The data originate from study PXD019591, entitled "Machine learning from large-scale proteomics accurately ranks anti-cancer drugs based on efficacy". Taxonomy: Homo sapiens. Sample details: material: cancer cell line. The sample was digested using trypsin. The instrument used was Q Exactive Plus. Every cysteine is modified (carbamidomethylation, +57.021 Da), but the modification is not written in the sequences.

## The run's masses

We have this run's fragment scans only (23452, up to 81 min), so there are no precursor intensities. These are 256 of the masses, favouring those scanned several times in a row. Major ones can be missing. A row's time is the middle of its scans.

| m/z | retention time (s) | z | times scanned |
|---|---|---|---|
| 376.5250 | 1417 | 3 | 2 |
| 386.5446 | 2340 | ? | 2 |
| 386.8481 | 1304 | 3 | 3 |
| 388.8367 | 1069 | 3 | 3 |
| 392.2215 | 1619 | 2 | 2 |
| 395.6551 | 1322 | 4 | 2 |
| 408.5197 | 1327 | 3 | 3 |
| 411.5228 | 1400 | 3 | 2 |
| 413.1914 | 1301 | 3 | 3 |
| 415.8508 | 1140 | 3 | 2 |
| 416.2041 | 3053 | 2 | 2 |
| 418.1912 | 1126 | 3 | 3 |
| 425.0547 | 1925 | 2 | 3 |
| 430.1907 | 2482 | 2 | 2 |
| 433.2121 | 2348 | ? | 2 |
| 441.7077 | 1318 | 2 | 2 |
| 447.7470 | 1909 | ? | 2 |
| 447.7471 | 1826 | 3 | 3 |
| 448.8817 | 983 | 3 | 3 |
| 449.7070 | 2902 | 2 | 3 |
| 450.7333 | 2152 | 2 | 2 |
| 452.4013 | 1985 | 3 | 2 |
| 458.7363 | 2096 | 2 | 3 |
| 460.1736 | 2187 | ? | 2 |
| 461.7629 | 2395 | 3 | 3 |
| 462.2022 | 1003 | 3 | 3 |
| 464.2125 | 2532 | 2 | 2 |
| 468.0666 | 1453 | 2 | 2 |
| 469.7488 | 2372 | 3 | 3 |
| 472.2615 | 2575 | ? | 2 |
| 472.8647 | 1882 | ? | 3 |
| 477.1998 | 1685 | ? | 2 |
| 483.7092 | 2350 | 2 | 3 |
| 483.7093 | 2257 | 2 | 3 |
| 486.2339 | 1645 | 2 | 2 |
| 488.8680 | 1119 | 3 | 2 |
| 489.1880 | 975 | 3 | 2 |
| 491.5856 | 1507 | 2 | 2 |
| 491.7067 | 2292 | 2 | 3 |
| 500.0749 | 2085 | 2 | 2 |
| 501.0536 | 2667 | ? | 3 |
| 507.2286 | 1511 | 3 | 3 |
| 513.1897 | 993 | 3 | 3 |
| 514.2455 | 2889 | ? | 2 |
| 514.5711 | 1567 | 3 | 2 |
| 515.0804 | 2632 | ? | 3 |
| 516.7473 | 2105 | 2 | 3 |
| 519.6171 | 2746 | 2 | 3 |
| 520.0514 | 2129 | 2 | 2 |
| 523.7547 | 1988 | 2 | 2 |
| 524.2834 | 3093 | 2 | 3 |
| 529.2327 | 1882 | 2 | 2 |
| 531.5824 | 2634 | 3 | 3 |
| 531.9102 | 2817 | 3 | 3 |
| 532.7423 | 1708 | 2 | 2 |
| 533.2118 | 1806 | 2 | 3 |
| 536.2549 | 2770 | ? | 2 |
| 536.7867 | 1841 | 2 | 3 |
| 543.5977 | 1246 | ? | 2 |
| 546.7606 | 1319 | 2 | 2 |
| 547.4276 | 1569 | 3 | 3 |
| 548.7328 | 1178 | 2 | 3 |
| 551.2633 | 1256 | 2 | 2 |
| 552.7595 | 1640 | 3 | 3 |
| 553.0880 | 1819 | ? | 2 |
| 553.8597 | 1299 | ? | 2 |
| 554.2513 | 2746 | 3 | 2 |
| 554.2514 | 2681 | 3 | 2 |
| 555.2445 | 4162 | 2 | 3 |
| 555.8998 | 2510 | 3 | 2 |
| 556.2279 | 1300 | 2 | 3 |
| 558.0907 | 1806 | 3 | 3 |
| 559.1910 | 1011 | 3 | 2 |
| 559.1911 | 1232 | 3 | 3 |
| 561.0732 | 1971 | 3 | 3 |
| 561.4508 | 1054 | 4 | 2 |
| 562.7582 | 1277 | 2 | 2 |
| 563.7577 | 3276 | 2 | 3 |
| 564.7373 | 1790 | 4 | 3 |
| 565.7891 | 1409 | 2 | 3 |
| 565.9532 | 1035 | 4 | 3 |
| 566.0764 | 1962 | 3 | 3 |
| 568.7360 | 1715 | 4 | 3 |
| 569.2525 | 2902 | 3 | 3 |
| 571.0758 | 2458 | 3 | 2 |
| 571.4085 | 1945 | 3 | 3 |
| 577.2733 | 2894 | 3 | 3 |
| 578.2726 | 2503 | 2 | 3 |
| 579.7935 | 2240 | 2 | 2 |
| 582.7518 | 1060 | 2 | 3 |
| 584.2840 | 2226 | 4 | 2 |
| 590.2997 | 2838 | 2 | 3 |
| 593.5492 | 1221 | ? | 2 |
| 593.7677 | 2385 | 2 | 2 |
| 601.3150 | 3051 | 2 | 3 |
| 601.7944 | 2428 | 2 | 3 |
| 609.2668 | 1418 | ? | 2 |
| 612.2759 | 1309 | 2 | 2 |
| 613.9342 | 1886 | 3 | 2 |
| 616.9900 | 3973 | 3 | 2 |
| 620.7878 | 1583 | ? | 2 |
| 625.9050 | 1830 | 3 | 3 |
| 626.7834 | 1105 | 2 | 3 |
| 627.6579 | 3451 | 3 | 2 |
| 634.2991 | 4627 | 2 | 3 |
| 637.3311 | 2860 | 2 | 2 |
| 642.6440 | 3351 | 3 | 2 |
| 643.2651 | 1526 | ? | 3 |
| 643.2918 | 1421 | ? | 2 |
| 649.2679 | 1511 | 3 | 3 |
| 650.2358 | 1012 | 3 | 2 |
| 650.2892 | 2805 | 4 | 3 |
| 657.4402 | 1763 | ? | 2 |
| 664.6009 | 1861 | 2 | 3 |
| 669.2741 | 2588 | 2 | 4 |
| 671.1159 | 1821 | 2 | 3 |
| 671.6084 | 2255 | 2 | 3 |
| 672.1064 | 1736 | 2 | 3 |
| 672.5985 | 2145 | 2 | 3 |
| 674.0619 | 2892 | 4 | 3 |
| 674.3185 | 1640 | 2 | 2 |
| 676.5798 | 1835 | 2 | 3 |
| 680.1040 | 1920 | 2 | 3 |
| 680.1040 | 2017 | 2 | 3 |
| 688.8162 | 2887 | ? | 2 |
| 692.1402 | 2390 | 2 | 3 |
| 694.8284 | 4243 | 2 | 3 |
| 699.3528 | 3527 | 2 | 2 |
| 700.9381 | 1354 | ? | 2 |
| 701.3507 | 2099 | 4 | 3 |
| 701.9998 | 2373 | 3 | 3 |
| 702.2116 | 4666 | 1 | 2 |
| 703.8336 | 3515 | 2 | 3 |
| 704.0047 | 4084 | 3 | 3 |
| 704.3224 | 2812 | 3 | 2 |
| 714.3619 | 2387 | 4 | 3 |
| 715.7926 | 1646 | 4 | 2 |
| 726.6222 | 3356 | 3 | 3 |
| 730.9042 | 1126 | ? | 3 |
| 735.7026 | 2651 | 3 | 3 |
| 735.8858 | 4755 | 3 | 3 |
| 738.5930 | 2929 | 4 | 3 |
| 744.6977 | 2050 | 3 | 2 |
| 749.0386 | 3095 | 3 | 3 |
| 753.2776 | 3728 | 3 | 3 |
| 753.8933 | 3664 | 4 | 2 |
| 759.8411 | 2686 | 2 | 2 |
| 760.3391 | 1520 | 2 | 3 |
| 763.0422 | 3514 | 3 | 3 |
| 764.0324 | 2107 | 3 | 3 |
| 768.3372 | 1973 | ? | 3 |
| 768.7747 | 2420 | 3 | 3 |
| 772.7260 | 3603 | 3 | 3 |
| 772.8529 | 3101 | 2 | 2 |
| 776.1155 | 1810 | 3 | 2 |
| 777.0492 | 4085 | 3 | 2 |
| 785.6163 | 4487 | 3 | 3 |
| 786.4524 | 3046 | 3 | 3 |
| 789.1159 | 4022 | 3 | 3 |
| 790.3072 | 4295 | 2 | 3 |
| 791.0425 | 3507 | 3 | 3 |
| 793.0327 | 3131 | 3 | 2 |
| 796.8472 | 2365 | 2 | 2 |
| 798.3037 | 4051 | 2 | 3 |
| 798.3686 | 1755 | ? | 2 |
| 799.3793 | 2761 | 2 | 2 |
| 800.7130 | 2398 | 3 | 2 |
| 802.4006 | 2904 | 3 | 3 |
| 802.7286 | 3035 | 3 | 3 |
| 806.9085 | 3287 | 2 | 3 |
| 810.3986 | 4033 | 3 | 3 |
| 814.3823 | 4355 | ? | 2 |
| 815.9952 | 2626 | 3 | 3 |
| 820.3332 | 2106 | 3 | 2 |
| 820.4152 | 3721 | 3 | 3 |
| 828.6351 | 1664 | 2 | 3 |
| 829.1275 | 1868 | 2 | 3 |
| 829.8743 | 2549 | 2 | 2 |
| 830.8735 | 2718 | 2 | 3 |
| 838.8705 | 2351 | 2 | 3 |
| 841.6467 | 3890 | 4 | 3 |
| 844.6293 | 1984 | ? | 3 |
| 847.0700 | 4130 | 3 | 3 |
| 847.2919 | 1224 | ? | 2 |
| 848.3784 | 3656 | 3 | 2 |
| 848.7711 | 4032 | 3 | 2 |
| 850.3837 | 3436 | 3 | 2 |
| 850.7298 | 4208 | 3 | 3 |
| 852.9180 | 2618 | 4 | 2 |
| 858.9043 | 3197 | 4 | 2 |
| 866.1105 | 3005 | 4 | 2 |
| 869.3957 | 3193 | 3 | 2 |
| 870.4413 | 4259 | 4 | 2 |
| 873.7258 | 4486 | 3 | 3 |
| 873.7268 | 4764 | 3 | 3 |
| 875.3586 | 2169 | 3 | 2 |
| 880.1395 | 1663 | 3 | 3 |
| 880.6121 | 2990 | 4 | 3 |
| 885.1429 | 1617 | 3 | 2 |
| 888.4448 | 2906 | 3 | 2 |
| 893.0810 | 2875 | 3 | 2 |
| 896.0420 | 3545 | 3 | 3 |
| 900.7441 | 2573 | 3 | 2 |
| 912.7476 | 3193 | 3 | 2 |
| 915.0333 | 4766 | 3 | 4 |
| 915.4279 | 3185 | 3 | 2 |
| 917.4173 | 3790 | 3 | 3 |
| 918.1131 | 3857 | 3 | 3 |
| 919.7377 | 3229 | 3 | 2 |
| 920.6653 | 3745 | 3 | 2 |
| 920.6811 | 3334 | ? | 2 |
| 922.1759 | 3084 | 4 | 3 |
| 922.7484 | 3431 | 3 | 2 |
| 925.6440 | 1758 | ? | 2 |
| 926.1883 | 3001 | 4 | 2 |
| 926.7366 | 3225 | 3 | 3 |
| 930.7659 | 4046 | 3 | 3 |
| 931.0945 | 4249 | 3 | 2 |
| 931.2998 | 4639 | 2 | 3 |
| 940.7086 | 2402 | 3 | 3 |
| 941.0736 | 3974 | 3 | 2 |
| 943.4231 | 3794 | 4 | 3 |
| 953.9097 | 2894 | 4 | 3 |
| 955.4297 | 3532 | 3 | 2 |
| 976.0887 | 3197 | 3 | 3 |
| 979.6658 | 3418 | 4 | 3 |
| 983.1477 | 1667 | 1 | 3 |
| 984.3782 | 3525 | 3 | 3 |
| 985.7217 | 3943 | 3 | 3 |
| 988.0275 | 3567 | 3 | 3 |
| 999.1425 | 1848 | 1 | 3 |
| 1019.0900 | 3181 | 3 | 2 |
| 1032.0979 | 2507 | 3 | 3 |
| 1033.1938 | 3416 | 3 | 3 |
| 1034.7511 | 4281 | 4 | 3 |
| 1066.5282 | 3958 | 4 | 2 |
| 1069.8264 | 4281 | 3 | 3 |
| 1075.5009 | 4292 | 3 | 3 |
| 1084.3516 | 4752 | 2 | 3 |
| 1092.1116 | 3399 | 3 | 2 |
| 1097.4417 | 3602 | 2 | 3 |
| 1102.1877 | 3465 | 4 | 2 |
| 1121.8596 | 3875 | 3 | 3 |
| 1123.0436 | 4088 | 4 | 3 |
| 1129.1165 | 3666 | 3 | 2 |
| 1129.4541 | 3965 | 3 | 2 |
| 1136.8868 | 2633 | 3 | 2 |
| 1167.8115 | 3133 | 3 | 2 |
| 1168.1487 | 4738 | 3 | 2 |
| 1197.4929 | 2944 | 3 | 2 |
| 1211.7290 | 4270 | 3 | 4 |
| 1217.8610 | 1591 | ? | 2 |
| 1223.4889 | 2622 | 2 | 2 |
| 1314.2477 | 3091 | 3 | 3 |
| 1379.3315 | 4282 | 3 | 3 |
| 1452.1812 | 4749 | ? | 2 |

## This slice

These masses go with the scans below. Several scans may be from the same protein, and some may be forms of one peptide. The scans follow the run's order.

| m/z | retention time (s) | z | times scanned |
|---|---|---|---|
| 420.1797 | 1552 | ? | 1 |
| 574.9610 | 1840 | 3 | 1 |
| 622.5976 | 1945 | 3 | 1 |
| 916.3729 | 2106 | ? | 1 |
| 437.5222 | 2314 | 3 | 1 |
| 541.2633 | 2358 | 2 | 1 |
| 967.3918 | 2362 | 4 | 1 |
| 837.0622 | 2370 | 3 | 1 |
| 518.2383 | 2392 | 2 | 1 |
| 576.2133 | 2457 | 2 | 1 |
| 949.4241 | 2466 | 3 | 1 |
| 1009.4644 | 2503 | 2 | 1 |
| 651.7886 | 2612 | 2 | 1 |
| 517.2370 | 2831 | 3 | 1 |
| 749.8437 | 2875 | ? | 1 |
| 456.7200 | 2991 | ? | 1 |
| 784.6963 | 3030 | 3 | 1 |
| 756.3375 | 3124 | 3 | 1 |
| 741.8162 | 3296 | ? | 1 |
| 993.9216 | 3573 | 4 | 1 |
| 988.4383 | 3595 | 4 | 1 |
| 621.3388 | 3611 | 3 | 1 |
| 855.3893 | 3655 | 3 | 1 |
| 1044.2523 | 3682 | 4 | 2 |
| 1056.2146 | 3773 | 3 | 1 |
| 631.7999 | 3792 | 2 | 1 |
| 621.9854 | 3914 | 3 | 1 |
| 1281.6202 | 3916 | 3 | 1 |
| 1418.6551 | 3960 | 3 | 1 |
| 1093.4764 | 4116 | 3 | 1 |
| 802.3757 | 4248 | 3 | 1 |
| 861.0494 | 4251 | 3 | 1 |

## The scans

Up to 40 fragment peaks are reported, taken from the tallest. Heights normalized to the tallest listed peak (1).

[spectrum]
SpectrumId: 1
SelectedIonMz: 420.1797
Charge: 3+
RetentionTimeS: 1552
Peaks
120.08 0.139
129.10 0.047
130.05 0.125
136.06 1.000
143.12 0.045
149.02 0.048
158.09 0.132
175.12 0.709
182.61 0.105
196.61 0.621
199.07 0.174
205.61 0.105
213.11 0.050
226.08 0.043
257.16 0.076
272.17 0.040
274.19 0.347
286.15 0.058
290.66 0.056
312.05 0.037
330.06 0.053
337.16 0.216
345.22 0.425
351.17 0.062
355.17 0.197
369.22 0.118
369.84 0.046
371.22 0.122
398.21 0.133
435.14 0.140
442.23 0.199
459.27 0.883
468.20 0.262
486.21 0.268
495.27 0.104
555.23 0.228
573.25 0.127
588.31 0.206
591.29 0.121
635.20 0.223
Best match: ERS[Phospho]MSENAVR
Confidence: 80%
Other contenders: ERSMS[Phospho]ENAVR, probability 20%
Identified fragments, taking the likeliest candidate:
158.09: y1-NH3
175.12: y1
257.16: y2-NH3
274.19: y2
286.15: b2
345.22: y3
355.17: b3-H3PO4
435.14: b3-H2O
459.27: y4
486.21: b4-H3PO4
573.25: b5-H3PO4
588.31: y5

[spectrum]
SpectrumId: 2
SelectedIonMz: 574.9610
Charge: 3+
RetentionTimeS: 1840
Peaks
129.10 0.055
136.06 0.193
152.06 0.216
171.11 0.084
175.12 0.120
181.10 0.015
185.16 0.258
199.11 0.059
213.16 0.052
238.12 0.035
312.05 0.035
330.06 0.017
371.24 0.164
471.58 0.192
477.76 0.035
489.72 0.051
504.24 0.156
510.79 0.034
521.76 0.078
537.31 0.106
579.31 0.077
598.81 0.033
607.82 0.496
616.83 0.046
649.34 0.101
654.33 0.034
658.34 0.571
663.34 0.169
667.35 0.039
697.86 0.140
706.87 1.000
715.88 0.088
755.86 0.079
Best match: LVPTGPTHREPS[Phospho]PVR
Confidence: 98%
Identified fragments:
171.11: internal PT-CO
175.12: y1
181.10: internal PT-H2O
185.16: a2
199.11: internal PT
213.16: b2
371.24: y3
504.24: y13(3+)
537.31: y5-H3PO4
579.31: y10-H3PO4(2+)
607.82: y11-H3PO4(2+)
658.34: y12-H3PO4(2+)
706.87: y13-H3PO4(2+)
755.86: y13(2+)

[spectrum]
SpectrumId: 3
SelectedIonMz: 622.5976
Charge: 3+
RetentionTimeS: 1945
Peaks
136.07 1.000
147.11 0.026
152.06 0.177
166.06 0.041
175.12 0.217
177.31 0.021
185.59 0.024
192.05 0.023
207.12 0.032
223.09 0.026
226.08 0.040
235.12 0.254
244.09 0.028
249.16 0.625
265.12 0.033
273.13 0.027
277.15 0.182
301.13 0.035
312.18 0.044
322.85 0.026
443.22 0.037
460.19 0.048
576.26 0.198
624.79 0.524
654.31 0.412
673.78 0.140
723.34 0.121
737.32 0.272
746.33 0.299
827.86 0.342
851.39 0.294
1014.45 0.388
Best match: LYENPHYQS[Phospho]PNMHR
Confidence: 90%
Identified fragments:
136.07: imm(Y)
175.12: y1
207.12: internal PH-CO
226.08: internal EN-H2O
235.12: internal PH
244.09: internal EN
249.16: a2
273.13: internal HY-CO
277.15: b2
301.13: internal HY
312.18: y2
443.22: y3
576.26: y9-H3PO4(2+)
624.79: y10-H3PO4(2+)
654.31: y5
673.78: y10(2+)
723.34: y6-H3PO4
737.32: b6-NH3
746.33: y12-H3PO4(2+)
827.86: y13-H3PO4(2+)
851.39: y7-H3PO4
1014.45: y8-H3PO4

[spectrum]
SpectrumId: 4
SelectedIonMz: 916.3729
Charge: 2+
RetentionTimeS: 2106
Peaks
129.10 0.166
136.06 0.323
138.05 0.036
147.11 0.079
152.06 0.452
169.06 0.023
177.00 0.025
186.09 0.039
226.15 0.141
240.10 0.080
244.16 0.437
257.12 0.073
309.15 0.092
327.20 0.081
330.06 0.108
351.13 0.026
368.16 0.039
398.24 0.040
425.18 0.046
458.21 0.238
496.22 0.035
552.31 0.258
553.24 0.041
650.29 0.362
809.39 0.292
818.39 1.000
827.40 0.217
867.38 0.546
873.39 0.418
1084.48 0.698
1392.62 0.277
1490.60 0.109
Best match: RWDQTADQT[Phospho]PGAT[Phospho]PK
Confidence: 99%
Identified fragments:
129.10: y1-H2O
147.11: y1
226.15: y2-H2O
244.16: y2
327.20: y3-H3PO4
398.24: y4-H3PO4
425.18: y3
458.21: b3
496.22: y4
552.31: y6-H3PO4
553.24: y5
650.29: y6
867.38: prec-H3PO4(2+)
873.39: b7
1084.48: b9-H3PO4
1490.60: b13-H3PO4

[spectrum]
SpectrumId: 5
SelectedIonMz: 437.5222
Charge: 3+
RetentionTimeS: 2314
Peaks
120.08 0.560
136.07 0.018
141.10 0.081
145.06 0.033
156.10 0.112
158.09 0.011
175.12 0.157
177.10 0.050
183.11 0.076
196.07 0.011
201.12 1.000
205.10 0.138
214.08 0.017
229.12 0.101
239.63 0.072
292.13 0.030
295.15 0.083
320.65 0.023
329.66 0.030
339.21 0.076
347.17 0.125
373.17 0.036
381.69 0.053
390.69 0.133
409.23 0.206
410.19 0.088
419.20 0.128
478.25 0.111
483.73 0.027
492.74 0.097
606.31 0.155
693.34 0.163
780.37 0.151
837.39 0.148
Best match: no peptide assigned

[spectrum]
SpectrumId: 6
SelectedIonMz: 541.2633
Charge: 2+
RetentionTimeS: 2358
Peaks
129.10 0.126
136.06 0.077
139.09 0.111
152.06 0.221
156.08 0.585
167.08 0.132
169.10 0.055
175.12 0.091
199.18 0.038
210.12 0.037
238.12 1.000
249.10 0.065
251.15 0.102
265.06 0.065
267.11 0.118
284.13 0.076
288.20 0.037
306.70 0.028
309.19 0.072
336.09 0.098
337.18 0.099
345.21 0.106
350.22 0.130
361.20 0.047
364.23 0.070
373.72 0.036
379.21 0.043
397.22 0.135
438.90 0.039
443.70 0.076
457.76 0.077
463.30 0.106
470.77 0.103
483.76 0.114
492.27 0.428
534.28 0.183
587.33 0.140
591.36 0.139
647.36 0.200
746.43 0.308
Best match: S[Phospho]PAVLHLQH
Confidence: 99%
Identified fragments:
156.08: y1
167.08: b2-H3PO4
169.10: internal PA
238.12: b3-H3PO4
251.15: internal LH
265.06: b2
267.11: y2-NH3
284.13: y2
336.09: b3
337.18: b4-H3PO4
350.22: internal VLH
364.23: internal LHL
373.72: y6(2+)
379.21: y3-H2O
397.22: y3
457.76: y8(2+)
463.30: internal VLHL
492.27: prec-H3PO4(2+)
534.28: y4
587.33: b6-H3PO4
647.36: y5
746.43: y6

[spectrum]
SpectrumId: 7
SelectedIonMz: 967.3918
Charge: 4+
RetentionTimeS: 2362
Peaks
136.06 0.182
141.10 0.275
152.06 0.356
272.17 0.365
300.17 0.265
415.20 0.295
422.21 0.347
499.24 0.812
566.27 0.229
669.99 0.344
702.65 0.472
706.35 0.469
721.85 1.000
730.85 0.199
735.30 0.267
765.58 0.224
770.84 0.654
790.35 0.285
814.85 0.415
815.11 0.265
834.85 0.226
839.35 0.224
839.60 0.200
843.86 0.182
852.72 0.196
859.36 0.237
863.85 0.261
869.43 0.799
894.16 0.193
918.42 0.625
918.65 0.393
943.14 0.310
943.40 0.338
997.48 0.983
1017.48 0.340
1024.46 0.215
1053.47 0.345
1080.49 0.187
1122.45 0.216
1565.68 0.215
Best match: IWDPT[Phospho]PSHTPAGAAT[Phospho]PGRGDT[Phospho]PGHAT[Phospho]PGHGGATSSAR
Confidence: 30%
Other contenders: IWDPTPSHT[Phospho]PAGAAT[Phospho]PGRGDT[Phospho]PGHAT[Phospho]PGHGGATSSAR, probability 20%; IWDPTPS[Phospho]HTPAGAAT[Phospho]PGRGDT[Phospho]PGHAT[Phospho]PGHGGATSSAR, probability 20%; IWDPT[Phospho]PSHT[Phospho]PAGAATPGRGDT[Phospho]PGHAT[Phospho]PGHGGATSSAR, probability 5%
Identified fragments, taking the likeliest candidate:
272.17: a2
300.17: b2
415.20: b3
422.21: y9(2+)
499.24: y11(2+)
706.35: y8
721.85: y16-H3PO4(2+)
735.30: y22(3+)
770.84: y16(2+)
997.48: y11
1017.48: b9-H3PO4
1024.46: b20-H3PO4(2+)
1053.47: y22-H3PO4(2+)
1565.68: b15-H3PO4

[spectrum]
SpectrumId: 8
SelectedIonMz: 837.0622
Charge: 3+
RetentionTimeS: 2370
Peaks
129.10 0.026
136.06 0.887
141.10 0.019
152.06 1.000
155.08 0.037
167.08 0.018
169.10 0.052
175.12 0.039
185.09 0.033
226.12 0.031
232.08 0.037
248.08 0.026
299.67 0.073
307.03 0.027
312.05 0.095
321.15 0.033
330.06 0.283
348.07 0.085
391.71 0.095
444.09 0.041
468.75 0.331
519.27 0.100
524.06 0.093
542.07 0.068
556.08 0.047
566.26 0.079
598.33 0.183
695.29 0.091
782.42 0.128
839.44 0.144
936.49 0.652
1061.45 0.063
Best match: no confident match

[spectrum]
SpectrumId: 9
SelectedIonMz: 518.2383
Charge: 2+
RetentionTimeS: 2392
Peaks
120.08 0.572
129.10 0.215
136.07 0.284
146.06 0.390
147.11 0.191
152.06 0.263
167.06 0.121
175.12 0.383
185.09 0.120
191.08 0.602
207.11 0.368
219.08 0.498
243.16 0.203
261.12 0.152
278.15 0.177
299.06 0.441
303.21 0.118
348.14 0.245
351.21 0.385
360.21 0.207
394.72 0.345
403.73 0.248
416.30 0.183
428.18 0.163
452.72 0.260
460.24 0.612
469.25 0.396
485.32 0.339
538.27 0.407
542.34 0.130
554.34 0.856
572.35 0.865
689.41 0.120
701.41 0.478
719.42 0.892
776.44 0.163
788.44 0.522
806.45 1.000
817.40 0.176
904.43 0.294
Best match: MSFSS[Phospho]LKR
Confidence: 98%
Identified fragments:
120.08: imm(F)
175.12: y1
191.08: a2
219.08: b2
243.16: y4-H3PO4(2+)
303.21: y2
348.14: b3-H2O
360.21: y6-H3PO4(2+)
403.73: y7-H3PO4(2+)
416.30: y3
452.72: y7(2+)
469.25: prec-H3PO4(2+)
485.32: y4-H3PO4
572.35: y5-H3PO4
719.42: y6-H3PO4
806.45: y7-H3PO4
817.40: y6
904.43: y7

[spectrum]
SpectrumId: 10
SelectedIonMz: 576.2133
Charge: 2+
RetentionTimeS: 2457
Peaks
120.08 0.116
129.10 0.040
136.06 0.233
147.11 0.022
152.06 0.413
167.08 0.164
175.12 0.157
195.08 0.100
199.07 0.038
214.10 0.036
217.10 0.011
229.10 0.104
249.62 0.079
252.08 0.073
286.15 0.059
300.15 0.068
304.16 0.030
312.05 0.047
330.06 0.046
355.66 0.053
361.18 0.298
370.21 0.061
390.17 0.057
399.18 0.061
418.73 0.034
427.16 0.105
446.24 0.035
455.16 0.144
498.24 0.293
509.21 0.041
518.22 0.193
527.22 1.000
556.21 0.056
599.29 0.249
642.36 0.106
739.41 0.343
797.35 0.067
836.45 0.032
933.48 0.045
Best match: KSY[Phospho]DCGGER
Confidence: 50%
Other contenders: KS[Phospho]YDCGGER, probability 40%
Identified fragments, taking the likeliest candidate:
175.12: y1
286.15: y2-H2O
304.16: y2
361.18: y3
527.22: prec-H3PO4(2+)

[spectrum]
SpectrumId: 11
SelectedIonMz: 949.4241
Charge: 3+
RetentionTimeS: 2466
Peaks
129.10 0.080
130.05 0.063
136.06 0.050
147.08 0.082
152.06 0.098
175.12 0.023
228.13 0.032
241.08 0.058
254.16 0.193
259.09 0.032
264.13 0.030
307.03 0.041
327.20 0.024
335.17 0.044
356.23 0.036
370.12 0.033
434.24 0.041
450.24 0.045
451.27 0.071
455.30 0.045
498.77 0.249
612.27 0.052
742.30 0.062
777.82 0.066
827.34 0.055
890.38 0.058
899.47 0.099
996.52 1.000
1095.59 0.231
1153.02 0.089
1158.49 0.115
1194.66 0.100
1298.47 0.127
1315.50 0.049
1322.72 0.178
Best match: RPNEDS[Phospho]DEDEEKGAVVPPVHDIYR
Confidence: 90%
Identified fragments:
175.12: y1
228.13: internal GAV
254.16: b2
327.20: internal GAVV
356.23: internal KGAV
434.24: y3-NH3
450.24: y7(2+)
451.27: y3
498.77: y8(2+)
612.27: b5
742.30: b13-H3PO4(2+)
777.82: b14-H3PO4(2+)
899.47: y7
996.52: y8
1095.59: y9
1194.66: y10
1298.47: b11-H3PO4
1322.72: y12

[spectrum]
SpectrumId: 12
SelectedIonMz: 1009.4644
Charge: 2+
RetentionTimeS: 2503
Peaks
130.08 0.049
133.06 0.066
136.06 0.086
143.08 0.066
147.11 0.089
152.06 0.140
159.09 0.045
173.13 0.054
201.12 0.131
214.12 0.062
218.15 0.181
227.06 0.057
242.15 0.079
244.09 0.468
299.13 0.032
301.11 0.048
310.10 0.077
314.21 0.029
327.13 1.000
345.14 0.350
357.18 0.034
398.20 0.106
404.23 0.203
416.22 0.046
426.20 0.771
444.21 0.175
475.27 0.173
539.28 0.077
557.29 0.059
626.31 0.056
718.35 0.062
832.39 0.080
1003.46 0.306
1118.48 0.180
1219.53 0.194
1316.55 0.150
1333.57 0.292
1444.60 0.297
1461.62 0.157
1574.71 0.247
Best match: DQTVIQNTDGNNNEAWAK
Confidence: 99%
Identified fragments:
147.11: y1
159.09: imm(W)
218.15: y2
227.06: b2-NH3
242.15: internal IQ
244.09: b2
314.21: internal TVI
327.13: b3-H2O
345.14: b3
404.23: y3
416.22: a4
426.20: b4-H2O
444.21: b4
475.27: y4
539.28: b5-H2O
557.29: b5
718.35: y6
832.39: y7
1003.46: y9
1118.48: y10
1219.53: y11
1316.55: y12-NH3
1333.57: y12
1444.60: y13-NH3
1461.62: y13
1574.71: y14

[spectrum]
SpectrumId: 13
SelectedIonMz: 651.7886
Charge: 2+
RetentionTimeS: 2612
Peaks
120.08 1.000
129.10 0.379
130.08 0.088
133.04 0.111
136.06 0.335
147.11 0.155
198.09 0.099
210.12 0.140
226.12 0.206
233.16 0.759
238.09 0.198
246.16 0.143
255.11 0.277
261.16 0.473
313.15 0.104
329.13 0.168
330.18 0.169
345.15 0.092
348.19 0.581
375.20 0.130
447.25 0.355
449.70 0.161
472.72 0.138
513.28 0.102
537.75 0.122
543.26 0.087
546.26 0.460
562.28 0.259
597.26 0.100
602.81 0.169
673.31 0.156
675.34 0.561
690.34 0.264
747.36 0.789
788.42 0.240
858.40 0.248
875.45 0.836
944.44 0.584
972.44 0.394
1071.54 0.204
Best match: LFS[Phospho]QGQDVSNK
Confidence: 99%
Identified fragments:
120.08: imm(F)
129.10: y1-H2O
130.08: y1-NH3
147.11: y1
233.16: a2
261.16: b2
330.18: b3-H3PO4
348.19: y3
447.25: y4
472.72: y9-H3PO4(2+)
546.26: y10-H3PO4(2+)
562.28: y5
673.31: y6-NH3
690.34: y6
747.36: y7
858.40: y8-NH3
944.44: b9-H3PO4

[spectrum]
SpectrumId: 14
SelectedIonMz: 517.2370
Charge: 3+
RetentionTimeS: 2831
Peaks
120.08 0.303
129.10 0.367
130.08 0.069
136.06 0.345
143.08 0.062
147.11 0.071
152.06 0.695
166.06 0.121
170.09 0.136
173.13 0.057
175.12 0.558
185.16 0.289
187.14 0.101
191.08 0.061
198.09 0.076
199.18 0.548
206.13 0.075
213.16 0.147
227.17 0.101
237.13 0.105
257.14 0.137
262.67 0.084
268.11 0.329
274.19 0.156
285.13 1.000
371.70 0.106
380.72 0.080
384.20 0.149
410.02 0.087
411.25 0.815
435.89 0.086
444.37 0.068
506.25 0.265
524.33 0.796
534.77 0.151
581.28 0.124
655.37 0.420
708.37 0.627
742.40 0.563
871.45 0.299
Best match: FHVGS[Phospho]AESMLHVR
Confidence: 99%
Identified fragments:
120.08: imm(F)
175.12: y1
206.13: y3(2+)
237.13: internal HV
257.14: a2
262.67: y4(2+)
274.19: y2
285.13: b2
371.70: y6(2+)
384.20: b3
411.25: y3
506.25: y9-H3PO4(2+)
524.33: y4
534.77: y10-H3PO4(2+)
581.28: b6-H3PO4
655.37: y5
742.40: y6
871.45: y7

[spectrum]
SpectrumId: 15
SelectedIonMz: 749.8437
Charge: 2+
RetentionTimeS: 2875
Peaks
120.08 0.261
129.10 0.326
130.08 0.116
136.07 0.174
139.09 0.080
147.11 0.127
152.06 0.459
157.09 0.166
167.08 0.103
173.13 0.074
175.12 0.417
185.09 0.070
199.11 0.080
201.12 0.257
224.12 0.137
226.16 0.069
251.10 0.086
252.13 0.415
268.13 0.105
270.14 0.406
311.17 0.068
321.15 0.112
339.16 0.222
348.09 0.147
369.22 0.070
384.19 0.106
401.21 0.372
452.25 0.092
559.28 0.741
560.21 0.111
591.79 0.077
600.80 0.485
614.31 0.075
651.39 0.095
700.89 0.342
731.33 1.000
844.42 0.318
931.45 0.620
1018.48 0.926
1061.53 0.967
Best match: LSS[Phospho]LSSLGDSAPER
Confidence: 98%
Identified fragments:
173.13: a2
175.12: y1
201.12: b2
270.14: b3-H3PO4
384.19: y3-NH3
401.21: y3
559.28: y5
600.80: y12-H3PO4(2+)
731.33: y7
844.42: y8
931.45: y9
1018.48: y10

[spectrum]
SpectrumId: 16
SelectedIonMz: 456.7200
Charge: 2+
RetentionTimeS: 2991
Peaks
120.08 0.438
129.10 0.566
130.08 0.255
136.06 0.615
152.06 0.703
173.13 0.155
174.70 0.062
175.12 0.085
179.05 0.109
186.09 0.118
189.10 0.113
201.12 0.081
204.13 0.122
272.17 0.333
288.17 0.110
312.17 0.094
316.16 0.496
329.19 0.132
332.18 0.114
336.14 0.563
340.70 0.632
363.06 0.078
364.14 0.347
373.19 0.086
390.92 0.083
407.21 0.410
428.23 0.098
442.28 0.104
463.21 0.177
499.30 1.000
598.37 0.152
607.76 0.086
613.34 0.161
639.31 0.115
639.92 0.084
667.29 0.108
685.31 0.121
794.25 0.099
Best match: S[Phospho]FVGLGPR
Confidence: 99%
Identified fragments:
120.08: imm(F)
175.12: y1
272.17: y2
312.17: y3-NH3
316.16: b3-H3PO4
329.19: y3
373.19: b4-H3PO4
442.28: y4
499.30: y5
598.37: y6

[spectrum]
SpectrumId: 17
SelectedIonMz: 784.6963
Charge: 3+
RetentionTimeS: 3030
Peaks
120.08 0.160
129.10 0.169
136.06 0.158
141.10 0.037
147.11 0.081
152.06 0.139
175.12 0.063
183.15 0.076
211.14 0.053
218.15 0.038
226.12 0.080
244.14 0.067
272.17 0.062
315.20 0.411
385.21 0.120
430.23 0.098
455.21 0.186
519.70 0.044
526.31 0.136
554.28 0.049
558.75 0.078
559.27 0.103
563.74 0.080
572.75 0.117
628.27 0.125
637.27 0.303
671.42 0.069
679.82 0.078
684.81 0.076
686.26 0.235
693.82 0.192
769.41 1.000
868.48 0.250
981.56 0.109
Best match: SRGPKS[Phospho]DDDGFEIVPIEDPAK
Confidence: 98%
Identified fragments:
120.08: imm(F)
129.10: y1-H2O
147.11: y1
183.15: internal PI-CO
211.14: internal PI
218.15: y2
244.14: b2
315.20: y3
385.21: y7(2+)
430.23: y4
455.21: internal PIED
519.70: b9(2+)
526.31: b5
559.27: y5
572.75: b11-H3PO4(2+)
637.27: b12-H3PO4(2+)
686.26: b12(2+)
693.82: b13-H3PO4(2+)
769.41: y7
868.48: y8
981.56: y9

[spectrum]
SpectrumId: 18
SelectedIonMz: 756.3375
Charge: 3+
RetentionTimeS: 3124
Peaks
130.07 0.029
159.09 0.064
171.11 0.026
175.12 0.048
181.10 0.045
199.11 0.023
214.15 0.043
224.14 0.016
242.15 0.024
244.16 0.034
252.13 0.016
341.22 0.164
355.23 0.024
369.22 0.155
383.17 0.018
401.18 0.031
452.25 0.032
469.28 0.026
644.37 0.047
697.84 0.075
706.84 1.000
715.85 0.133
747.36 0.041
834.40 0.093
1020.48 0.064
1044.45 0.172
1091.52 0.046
Best match: QTLS[Phospho]PDQQPTAWSYDQPPK
Confidence: 75%
Other contenders: QT[Phospho]LSPDQQPTAWSYDQPPK, probability 10%
Identified fragments, taking the likeliest candidate:
159.09: imm(W)
171.11: y3(2+)
244.16: y2
341.22: y3
452.25: y4-NH3
469.28: y4
747.36: y6
834.40: y7
1020.48: y8
1091.52: y9

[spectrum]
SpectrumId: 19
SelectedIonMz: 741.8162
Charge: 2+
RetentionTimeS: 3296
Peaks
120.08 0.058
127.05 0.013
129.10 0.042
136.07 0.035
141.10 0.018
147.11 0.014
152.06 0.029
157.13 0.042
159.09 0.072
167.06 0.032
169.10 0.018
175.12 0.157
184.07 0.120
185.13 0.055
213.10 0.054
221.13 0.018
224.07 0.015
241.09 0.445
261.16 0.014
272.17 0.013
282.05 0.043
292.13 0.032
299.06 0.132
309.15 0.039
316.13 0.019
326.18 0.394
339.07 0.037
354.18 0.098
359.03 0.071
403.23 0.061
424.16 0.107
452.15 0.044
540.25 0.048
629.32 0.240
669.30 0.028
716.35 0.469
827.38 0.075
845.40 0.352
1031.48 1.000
Best match: NS[Phospho]GIWESPELDR
Confidence: 99%
Identified fragments:
159.09: imm(W)
175.12: y1
184.07: b2-H3PO4
241.09: b3-H3PO4
282.05: b2
316.13: internal WE
339.07: b3
354.18: b4-H3PO4
403.23: y3
424.16: a4
452.15: b4
540.25: b5-H3PO4
629.32: y5
669.30: b6-H3PO4
716.35: y6
827.38: y7-H2O
845.40: y7
1031.48: y8

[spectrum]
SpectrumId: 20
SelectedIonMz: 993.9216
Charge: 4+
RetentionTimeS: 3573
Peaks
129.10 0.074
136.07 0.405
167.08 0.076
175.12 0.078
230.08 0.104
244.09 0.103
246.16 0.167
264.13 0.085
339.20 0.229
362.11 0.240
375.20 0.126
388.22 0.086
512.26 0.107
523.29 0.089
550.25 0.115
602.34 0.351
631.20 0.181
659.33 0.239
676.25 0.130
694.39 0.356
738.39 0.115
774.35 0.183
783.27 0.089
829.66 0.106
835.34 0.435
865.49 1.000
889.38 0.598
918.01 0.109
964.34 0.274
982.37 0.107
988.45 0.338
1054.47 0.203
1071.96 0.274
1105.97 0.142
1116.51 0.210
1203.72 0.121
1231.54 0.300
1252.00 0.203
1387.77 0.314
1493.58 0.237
Best match: AGPTLTDENGDDLGLPPS[Phospho]PGDTSYYQDQVDDFHEAR
Confidence: 60%
Other contenders: AGPT[Phospho]LTDENGDDLGLPPSPGDTSYYQDQVDDFHEAR, probability 15%; AGPTLT[Phospho]DENGDDLGLPPSPGDTSYYQDQVDDFHEAR, probability 10%
Identified fragments, taking the likeliest candidate:
136.07: imm(Y)
175.12: y1
244.09: internal EN
246.16: y2
362.11: internal PPS[Phospho]
375.20: y3
512.26: y4
523.29: b6-H2O
550.25: y9-NH3(2+)
659.33: y5
774.35: y6
835.34: y21(3+)
889.38: y7
988.45: y8
1071.96: y18(2+)
1116.51: y9
1231.54: y10

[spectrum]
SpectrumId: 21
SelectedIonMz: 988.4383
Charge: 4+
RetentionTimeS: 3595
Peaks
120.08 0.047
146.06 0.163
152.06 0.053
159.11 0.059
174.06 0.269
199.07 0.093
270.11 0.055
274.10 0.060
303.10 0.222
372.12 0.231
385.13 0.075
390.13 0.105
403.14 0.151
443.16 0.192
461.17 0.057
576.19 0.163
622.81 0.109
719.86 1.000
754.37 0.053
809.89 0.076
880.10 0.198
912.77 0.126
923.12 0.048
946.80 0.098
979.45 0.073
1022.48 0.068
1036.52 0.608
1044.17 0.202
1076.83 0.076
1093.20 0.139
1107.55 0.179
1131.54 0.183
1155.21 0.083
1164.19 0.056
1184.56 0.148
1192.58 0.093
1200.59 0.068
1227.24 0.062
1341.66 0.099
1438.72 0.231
Best match: [Acetyl]-MESADFYEAEPRPPMSSHLQS[Phospho]PPHAPSSAAFGFPR
Confidence: 85%
Identified fragments:
120.08: imm(F)
146.06: a1
174.06: b1
274.10: internal SAD
303.10: b2
372.12: b3-H2O
390.13: b3
403.14: internal ESAD
443.16: b4-H2O
461.17: b4
576.19: b5
622.81: y12(2+)
719.86: y14(2+)
754.37: y15-H3PO4(2+)
912.77: y25(3+)
979.45: y27(3+)
1022.48: y28(3+)
1036.52: y10
1076.83: y29(3+)
1107.55: y11
1164.19: y31(3+)
1341.66: y13
1438.72: y14

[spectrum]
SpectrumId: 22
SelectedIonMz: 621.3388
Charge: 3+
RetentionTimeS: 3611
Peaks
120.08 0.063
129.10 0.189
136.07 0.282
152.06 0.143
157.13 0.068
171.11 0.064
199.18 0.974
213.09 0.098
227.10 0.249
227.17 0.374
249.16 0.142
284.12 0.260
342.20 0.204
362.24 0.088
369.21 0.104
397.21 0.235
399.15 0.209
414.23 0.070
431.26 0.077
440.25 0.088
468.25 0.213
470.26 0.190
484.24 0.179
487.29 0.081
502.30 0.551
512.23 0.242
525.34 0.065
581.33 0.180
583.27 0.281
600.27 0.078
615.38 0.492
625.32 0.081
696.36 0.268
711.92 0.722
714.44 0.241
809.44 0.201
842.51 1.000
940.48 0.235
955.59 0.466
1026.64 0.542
Best match: ILDPEGLALGAVIAS[Phospho]SKK
Confidence: 60%
Other contenders: ILDPEGLALGAVIASS[Phospho]KK, probability 35%
Identified fragments, taking the likeliest candidate:
129.10: y1-H2O
171.11: internal GL
199.18: a2
213.09: internal DP
227.10: internal PE
227.17: b2
284.12: internal PEG
342.20: b3
362.24: y3
397.21: internal PEGL
399.15: internal DPEG
431.26: y4-H3PO4
468.25: internal PEGLA
502.30: y5-H3PO4
581.33: internal PEGLAL
600.27: y5
615.38: y6-H3PO4
625.32: b6
711.92: y15-H3PO4(2+)
714.44: y7-H3PO4
809.44: b8
842.51: y9-H3PO4
940.48: y9
955.59: y10-H3PO4
1026.64: y11-H3PO4

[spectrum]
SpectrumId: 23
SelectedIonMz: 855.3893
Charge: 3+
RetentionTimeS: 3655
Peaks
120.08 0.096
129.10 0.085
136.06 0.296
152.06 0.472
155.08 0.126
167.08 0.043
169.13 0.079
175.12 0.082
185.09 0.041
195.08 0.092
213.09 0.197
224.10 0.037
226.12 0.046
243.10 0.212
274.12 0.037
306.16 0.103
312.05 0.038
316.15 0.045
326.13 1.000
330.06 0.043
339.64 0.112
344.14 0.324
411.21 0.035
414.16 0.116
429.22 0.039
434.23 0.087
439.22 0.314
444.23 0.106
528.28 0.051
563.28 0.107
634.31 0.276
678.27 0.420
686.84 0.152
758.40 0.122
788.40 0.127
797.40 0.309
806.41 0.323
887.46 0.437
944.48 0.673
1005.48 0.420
Best match: [Acetyl]-AETLPGSGDSGPGTAS[Phospho]LGPGVAETGTR
Confidence: 50%
Other contenders: [Acetyl]-AETLPGSGDS[Phospho]GPGTASLGPGVAETGTR, probability 15%; [Acetyl]-AETLPGSGDSGPGT[Phospho]ASLGPGVAETGTR, probability 15%; [Acetyl]-AETLPGS[Phospho]GDSGPGTASLGPGVAETGTR, probability 5%
Identified fragments, taking the likeliest candidate:
155.08: internal PG
175.12: y1
243.10: b2
316.15: a3
326.13: b3-H2O
344.14: b3
414.16: internal PGSGD
434.23: y4
439.22: b4-H2O
444.23: y9(2+)
634.31: y6
887.46: y9
944.48: y10
1005.48: y23-H3PO4(2+)

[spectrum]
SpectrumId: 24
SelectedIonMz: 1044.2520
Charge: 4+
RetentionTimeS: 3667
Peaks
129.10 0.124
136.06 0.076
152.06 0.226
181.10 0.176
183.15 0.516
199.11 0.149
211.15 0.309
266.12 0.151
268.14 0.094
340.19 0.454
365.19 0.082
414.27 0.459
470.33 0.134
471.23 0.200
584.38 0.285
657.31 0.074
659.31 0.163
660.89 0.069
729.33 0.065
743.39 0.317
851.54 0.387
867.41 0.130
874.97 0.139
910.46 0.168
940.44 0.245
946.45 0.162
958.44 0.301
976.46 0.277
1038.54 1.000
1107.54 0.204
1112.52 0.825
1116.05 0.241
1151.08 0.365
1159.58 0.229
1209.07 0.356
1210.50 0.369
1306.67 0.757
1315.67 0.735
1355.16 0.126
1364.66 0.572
Best match: SSSPTSSLTQPIEMPTLSSS[Phospho]PTEERPTVGPGQQDNPLLK
Confidence: 45%
Other contenders: SSSPTSSLTQPIEMPTLS[Phospho]SSPTEERPTVGPGQQDNPLLK, probability 5%; SSSPTSSLTQPIEMPTLSS[Phospho]SPTEERPTVGPGQQDNPLLK, probability 5%
Identified fragments, taking the likeliest candidate:
129.10: y1-H2O
340.19: internal PIE
470.33: y4
471.23: internal PIEM
584.38: y5
729.33: b8-H2O
874.97: y16(2+)
958.44: b10-H2O
976.46: b10
1038.54: y19(2+)
1209.07: y22(2+)
1315.67: y25-H3PO4(2+)
1364.66: y25(2+)

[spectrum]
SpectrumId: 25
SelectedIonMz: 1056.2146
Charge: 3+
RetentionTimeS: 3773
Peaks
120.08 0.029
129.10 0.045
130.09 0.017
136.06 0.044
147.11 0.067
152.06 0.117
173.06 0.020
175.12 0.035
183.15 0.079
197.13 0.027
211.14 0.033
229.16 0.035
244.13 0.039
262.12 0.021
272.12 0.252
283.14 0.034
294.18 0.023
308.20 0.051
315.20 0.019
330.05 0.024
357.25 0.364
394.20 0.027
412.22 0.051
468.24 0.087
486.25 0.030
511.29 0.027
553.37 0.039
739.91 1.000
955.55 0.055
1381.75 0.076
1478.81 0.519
Best match: DGVLTLANNVT[Phospho]PAKDVPPLSETEATPVPIK
Confidence: 90%
Identified fragments:
129.10: y1-H2O
130.09: y1-NH3
147.11: y1
173.06: b2
183.15: internal PL-CO
197.13: internal VP
211.14: internal PL
244.13: a3
272.12: b3
294.18: internal VPP
308.20: internal PPL
357.25: y3
412.22: internal PAKD
468.24: b5-H2O
486.25: b5
511.29: internal PAKDV
553.37: y5
739.91: y14(2+)
955.55: y9
1381.75: y13
1478.81: y14

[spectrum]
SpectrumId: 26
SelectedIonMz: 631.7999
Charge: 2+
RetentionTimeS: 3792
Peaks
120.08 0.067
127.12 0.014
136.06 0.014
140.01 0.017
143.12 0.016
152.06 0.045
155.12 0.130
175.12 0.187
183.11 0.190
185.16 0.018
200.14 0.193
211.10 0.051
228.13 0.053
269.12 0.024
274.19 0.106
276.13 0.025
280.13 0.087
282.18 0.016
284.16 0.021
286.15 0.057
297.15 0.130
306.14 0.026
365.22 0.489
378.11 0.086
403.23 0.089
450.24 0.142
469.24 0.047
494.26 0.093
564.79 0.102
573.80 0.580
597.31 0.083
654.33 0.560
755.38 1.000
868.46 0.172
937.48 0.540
Best match: QVS[Phospho]ITGFFQR
Confidence: 99%
Identified fragments:
120.08: imm(F)
175.12: y1
200.14: a2
211.10: b2-NH3
228.13: b2
276.13: internal FQ
286.15: y2-NH3
297.15: b3-H3PO4
306.14: internal TGF
378.11: b3-NH3
450.24: y3
597.31: y4
654.33: y5
755.38: y6
868.46: y7
937.48: y8-H3PO4

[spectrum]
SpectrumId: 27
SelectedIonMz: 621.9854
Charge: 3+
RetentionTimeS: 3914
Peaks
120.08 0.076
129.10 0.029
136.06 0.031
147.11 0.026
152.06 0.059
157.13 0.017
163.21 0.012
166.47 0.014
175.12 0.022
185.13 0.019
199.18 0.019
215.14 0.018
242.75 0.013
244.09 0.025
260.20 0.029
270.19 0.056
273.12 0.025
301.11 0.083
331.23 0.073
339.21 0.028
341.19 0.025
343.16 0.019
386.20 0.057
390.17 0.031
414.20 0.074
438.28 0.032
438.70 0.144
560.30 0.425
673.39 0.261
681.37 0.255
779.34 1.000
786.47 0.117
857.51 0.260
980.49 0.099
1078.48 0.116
Best match: RLS[Phospho]VENPMALLGGDALK
Confidence: 99%
Identified fragments:
129.10: y1-H2O
147.11: y1
157.13: internal AL-CO
185.13: internal AL
244.09: internal EN
260.20: y2
270.19: b2
301.11: internal GGDA
331.23: y3
339.21: b3-H3PO4
341.19: b6-H3PO4(2+)
343.16: internal VEN
390.17: b6(2+)
438.28: b4-H3PO4
438.70: b7(2+)
560.30: y6
673.39: y7
681.37: b6-H3PO4
779.34: b6
786.47: y8
857.51: y9
980.49: b9-H3PO4
1078.48: b9

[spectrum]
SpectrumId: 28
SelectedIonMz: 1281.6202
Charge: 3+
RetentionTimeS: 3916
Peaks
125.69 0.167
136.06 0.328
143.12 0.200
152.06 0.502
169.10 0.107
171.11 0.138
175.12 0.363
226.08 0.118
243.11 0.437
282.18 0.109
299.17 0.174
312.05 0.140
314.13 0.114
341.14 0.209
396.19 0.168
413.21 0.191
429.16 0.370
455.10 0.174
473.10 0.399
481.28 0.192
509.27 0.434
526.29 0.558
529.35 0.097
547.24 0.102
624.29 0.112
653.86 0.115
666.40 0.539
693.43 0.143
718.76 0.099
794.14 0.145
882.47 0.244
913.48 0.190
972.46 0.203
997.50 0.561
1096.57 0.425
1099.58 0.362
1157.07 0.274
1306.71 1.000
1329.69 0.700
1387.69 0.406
Best match: GIQNIDPESDPYVTPGSVLGGTATS[Phospho]PIVDTDHQLLR
Confidence: 55%
Other contenders: GIQNIDPESDPYVT[Phospho]PGSVLGGTATSPIVDTDHQLLR, probability 10%; GIQNIDPESDPYVTPGSVLGGT[Phospho]ATSPIVDTDHQLLR, probability 5%; GIQNIDPESDPYVTPGSVLGGTAT[Phospho]SPIVDTDHQLLR, probability 5%
Identified fragments, taking the likeliest candidate:
143.12: a2
171.11: b2
175.12: y1
243.11: internal QN
299.17: b3
314.13: internal PES
396.19: b4-NH3
413.21: b4
429.16: internal DPES
509.27: b5-NH3
526.29: b5
529.35: y4
624.29: b6-NH3
653.86: y11(2+)
666.40: y5
882.47: y7
997.50: y8
1096.57: y9
1306.71: y11
1387.69: y26(2+)

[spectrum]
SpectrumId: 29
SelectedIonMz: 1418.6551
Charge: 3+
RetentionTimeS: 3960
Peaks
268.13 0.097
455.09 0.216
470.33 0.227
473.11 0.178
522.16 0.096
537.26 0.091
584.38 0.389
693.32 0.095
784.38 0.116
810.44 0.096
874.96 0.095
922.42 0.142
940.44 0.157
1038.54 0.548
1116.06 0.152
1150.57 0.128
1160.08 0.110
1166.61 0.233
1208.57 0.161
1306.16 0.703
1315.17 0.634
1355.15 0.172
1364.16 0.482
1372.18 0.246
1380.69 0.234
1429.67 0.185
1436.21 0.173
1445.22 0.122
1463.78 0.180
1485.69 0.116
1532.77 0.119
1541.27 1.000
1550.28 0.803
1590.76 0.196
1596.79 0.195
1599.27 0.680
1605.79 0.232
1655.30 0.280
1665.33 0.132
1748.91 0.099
Best match: SSS[Phospho]PTSSLTQPIEMPTLSSS[Phospho]PTEERPTVGPGQQDNPLLK
Confidence: 15%
Other contenders: SSS[Phospho]PTSSLTQPIEMPTLS[Phospho]SSPTEERPTVGPGQQDNPLLK, probability 5%; S[Phospho]SSPTSSLTQPIEMPTLSSS[Phospho]PTEERPTVGPGQQDNPLLK, probability 5%; SSS[Phospho]PTSSLTQPIEMPTLSS[Phospho]SPTEERPTVGPGQQDNPLLK, probability 5%
Identified fragments, taking the likeliest candidate:
470.33: y4
522.16: b5-H2O
584.38: y5
810.44: y15(2+)
874.96: y16(2+)
1038.54: y19(2+)
1160.08: y22-H3PO4(2+)
1166.61: y11
1463.78: y14
1485.69: y27-H2O(2+)
1590.76: y29-H2O(2+)
1655.30: y30-NH3(2+)
1665.33: y31-H3PO4(2+)
1748.91: y16

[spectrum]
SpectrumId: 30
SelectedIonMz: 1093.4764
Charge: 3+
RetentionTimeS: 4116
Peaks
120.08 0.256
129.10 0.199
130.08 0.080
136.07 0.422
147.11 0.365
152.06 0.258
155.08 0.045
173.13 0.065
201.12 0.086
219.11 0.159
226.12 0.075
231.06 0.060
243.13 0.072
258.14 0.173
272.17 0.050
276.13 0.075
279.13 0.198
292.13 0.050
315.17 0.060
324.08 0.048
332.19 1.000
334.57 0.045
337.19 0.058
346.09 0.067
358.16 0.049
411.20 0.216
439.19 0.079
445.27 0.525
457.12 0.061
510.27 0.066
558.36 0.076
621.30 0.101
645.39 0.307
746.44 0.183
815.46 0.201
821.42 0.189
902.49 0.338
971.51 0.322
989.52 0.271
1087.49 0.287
Best match: FAGYVTSIAATELEDDDDDYSSS[Phospho]TSLLGQK
Confidence: 75%
Other contenders: FAGYVTSIAATELEDDDDDYSS[Phospho]STSLLGQK, probability 10%
Identified fragments, taking the likeliest candidate:
120.08: imm(F)
129.10: y1-H2O
130.08: y1-NH3
136.07: imm(Y)
147.11: y1
173.13: internal VT-CO
201.12: internal VT
219.11: b2
231.06: internal DD
243.13: internal EL
258.14: y2-NH3
276.13: b3
292.13: internal AGY
315.17: y3-NH3
332.19: y3
346.09: internal DDD
358.16: internal LED
411.20: a4
439.19: b4
445.27: y4
558.36: y5
621.30: b6-H2O
645.39: y6
746.44: y7
815.46: y8-H3PO4
821.42: b8-H2O
902.49: y9-H3PO4
989.52: y10-H3PO4
1087.49: y10

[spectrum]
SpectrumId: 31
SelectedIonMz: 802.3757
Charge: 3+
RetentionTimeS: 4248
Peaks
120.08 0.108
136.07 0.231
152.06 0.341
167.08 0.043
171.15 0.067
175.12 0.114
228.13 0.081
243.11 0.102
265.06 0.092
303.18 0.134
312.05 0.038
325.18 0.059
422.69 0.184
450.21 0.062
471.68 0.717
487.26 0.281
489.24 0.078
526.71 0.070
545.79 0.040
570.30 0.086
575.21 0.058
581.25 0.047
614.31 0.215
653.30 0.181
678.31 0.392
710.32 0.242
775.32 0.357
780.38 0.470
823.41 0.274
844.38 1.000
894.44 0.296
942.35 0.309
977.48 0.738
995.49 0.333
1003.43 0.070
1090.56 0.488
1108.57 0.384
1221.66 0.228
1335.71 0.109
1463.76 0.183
Best match: [Gln->pyro-Glu]-QGAIYHGLATLLNQPS[Phospho]PMM[Oxidation]QR
Confidence: 90%
Other contenders: [Gln->pyro-Glu]-QGAIYHGLATLLNQPS[Phospho]PM[Oxidation]MQR, probability 10%
Identified fragments, taking the likeliest candidate:
175.12: y1
228.13: internal LN
243.11: internal NQ
265.06: internal PS[Phospho]
303.18: y2
422.69: y7-H3PO4(2+)
450.21: y3
471.68: y7(2+)
489.24: b10-H2O(2+)
545.79: b11-H2O(2+)
581.25: y4
614.31: y5-CH4SO
653.30: b6
678.31: y5
710.32: b7
823.41: b8
844.38: y7-H3PO4
894.44: b9
942.35: y7
977.48: b10-H2O
995.49: b10
1090.56: b11-H2O
1108.57: b11
1221.66: b12
1335.71: b13
1463.76: b14

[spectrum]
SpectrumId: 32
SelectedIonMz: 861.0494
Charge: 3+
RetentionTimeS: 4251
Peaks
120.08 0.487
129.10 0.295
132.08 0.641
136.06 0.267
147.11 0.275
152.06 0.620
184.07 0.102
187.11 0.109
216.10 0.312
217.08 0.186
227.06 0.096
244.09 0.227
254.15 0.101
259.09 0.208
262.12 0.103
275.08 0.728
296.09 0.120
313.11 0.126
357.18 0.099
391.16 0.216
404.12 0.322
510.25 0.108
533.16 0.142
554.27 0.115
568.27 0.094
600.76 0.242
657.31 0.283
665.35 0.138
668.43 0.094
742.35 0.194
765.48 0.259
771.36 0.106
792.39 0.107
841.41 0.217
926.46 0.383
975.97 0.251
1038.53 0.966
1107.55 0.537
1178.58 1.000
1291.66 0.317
Best match: NCEEVGLFNELAS[Phospho]PFENEFKK
Confidence: 99%
Identified fragments:
120.08: imm(F)
129.10: y1-H2O
147.11: y1
216.10: internal NE-CO
244.09: internal NE
259.09: internal EE
262.12: internal FN
275.08: b2
357.18: internal NEL
391.16: internal FNE
404.12: b3
533.16: b4
554.27: y9-H3PO4(2+)
665.35: y5
841.41: y14-H3PO4(2+)
926.46: y16-H3PO4(2+)
1038.53: y8
1107.55: y9-H3PO4
1178.58: y10-H3PO4
1291.66: y11-H3PO4

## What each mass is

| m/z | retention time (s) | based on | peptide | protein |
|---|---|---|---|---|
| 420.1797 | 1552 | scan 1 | ERS[Phospho]MSENAVR (site uncertain) | MFF |
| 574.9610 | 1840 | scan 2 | LVPTGPTHREPS[Phospho]PVR | ZDHHC5 |
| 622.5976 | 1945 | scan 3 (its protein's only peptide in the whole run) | LYENPHYQS[Phospho]PNMHR | BRIX1 (rests on one peptide) |
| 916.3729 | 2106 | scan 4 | RWDQTADQT[Phospho]PGAT[Phospho]PK | SF3B1 |
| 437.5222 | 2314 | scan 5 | no label | - |
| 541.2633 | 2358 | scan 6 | S[Phospho]PAVLHLQH | INPP5D |
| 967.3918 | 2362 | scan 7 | IWDPT[Phospho]PSHTPAGAAT[Phospho]PGRGDT[Phospho]PGHAT[Phospho]PGHGGATSSAR (only a guess) | SF3B1, if the peptide is right |
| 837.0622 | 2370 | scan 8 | no label | - |
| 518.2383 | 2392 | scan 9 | MSFSS[Phospho]LKR | NF2 |
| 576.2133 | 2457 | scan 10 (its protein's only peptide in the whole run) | KSY[Phospho]DCGGER (site uncertain) | IZUMO1 (rests on one peptide) |
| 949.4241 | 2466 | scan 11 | RPNEDS[Phospho]DEDEEKGAVVPPVHDIYR | CSTF3 |
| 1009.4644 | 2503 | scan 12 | DQTVIQNTDGNNNEAWAK | TF of Bos taurus, a contaminant |
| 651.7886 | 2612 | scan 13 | LFS[Phospho]QGQDVSNK | AFDN |
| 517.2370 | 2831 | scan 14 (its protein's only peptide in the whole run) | FHVGS[Phospho]AESMLHVR | DEPDC5 (rests on one peptide) |
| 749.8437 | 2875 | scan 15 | LSS[Phospho]LSSLGDSAPER | ARHGEF11 |
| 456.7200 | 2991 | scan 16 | S[Phospho]FVGLGPR | NFIC |
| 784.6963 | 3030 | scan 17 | SRGPKS[Phospho]DDDGFEIVPIEDPAK | FTSJ3 |
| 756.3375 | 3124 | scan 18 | QTLS[Phospho]PDQQPTAWSYDQPPK (site uncertain) | INPP5D |
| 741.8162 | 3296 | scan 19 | NS[Phospho]GIWESPELDR | ARHGEF11 |
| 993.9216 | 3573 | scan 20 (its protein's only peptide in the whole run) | AGPTLTDENGDDLGLPPS[Phospho]PGDTSYYQDQVDDFHEAR (site uncertain) | UTP3 (rests on one peptide) |
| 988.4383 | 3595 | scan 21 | [Acetyl]-MESADFYEAEPRPPMSSHLQS[Phospho]PPHAPSSAAFGFPR | CEBPA |
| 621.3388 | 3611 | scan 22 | ILDPEGLALGAVIAS[Phospho]SKK (site uncertain) | FTSJ3 |
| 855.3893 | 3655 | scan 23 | [Acetyl]-AETLPGSGDSGPGTAS[Phospho]LGPGVAETGTR (site uncertain) | SAFB2 |
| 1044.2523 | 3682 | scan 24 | SSSPTSSLTQPIEMPTLSSS[Phospho]PTEERPTVGPGQQDNPLLK (only a guess) | KDM3B, if the peptide is right |
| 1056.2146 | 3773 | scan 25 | DGVLTLANNVT[Phospho]PAKDVPPLSETEATPVPIK | MAP4 |
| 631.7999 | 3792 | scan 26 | QVS[Phospho]ITGFFQR | POLD3 |
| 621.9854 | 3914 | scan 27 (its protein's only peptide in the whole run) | RLS[Phospho]VENPMALLGGDALK | SALL3 (rests on one peptide) |
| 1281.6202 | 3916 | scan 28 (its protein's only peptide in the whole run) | GIQNIDPESDPYVTPGSVLGGTATS[Phospho]PIVDTDHQLLR (uncertain) | TNRC6B, if the peptide is right (rests on one peptide) |
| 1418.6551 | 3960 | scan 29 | SSS[Phospho]PTSSLTQPIEMPTLSSS[Phospho]PTEERPTVGPGQQDNPLLK (only a guess) | KDM3B, if the peptide is right |
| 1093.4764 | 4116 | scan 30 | FAGYVTSIAATELEDDDDDYSSS[Phospho]TSLLGQK (site uncertain) | SF3B1 |
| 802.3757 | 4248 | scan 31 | [Gln->pyro-Glu]-QGAIYHGLATLLNQPS[Phospho]PMM[Oxidation]QR (site uncertain) | AFDN |
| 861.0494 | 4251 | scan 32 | NCEEVGLFNELAS[Phospho]PFENEFKK | ATF2 |

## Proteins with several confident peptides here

- Scans 4 and 30: 2 peptides of Splicing factor 3B subunit 1 (SF3B1, O75533). These scans cover residues 51-80 and 199-213 of its 1304 residues. Scan 7 may belong here too.
- Scans 6 and 18: 2 peptides of Phosphatidylinositol 3,4,5-trisphosphate 5-phosphatase 1 (INPP5D, Q92835). These scans cover residues 931-949 and 1147-1155 of its 1189 residues.
- Scans 13 and 31: 2 peptides of Afadin (AFDN, P55196). These scans cover residues 1092-1112 and 1797-1807 of its 1824 residues.
- Scans 15 and 19: 2 peptides of Rho guanine nucleotide exchange factor 11 (ARHGEF11, O15085). These scans cover residues 12-25 and 1294-1305 of its 1522 residues.
- Scans 17 and 22: 2 peptides of pre-rRNA 2'-O-ribose RNA methyltransferase FTSJ3 (FTSJ3, Q8IY81). These scans cover residues 639-659 and 662-679 of its 847 residues.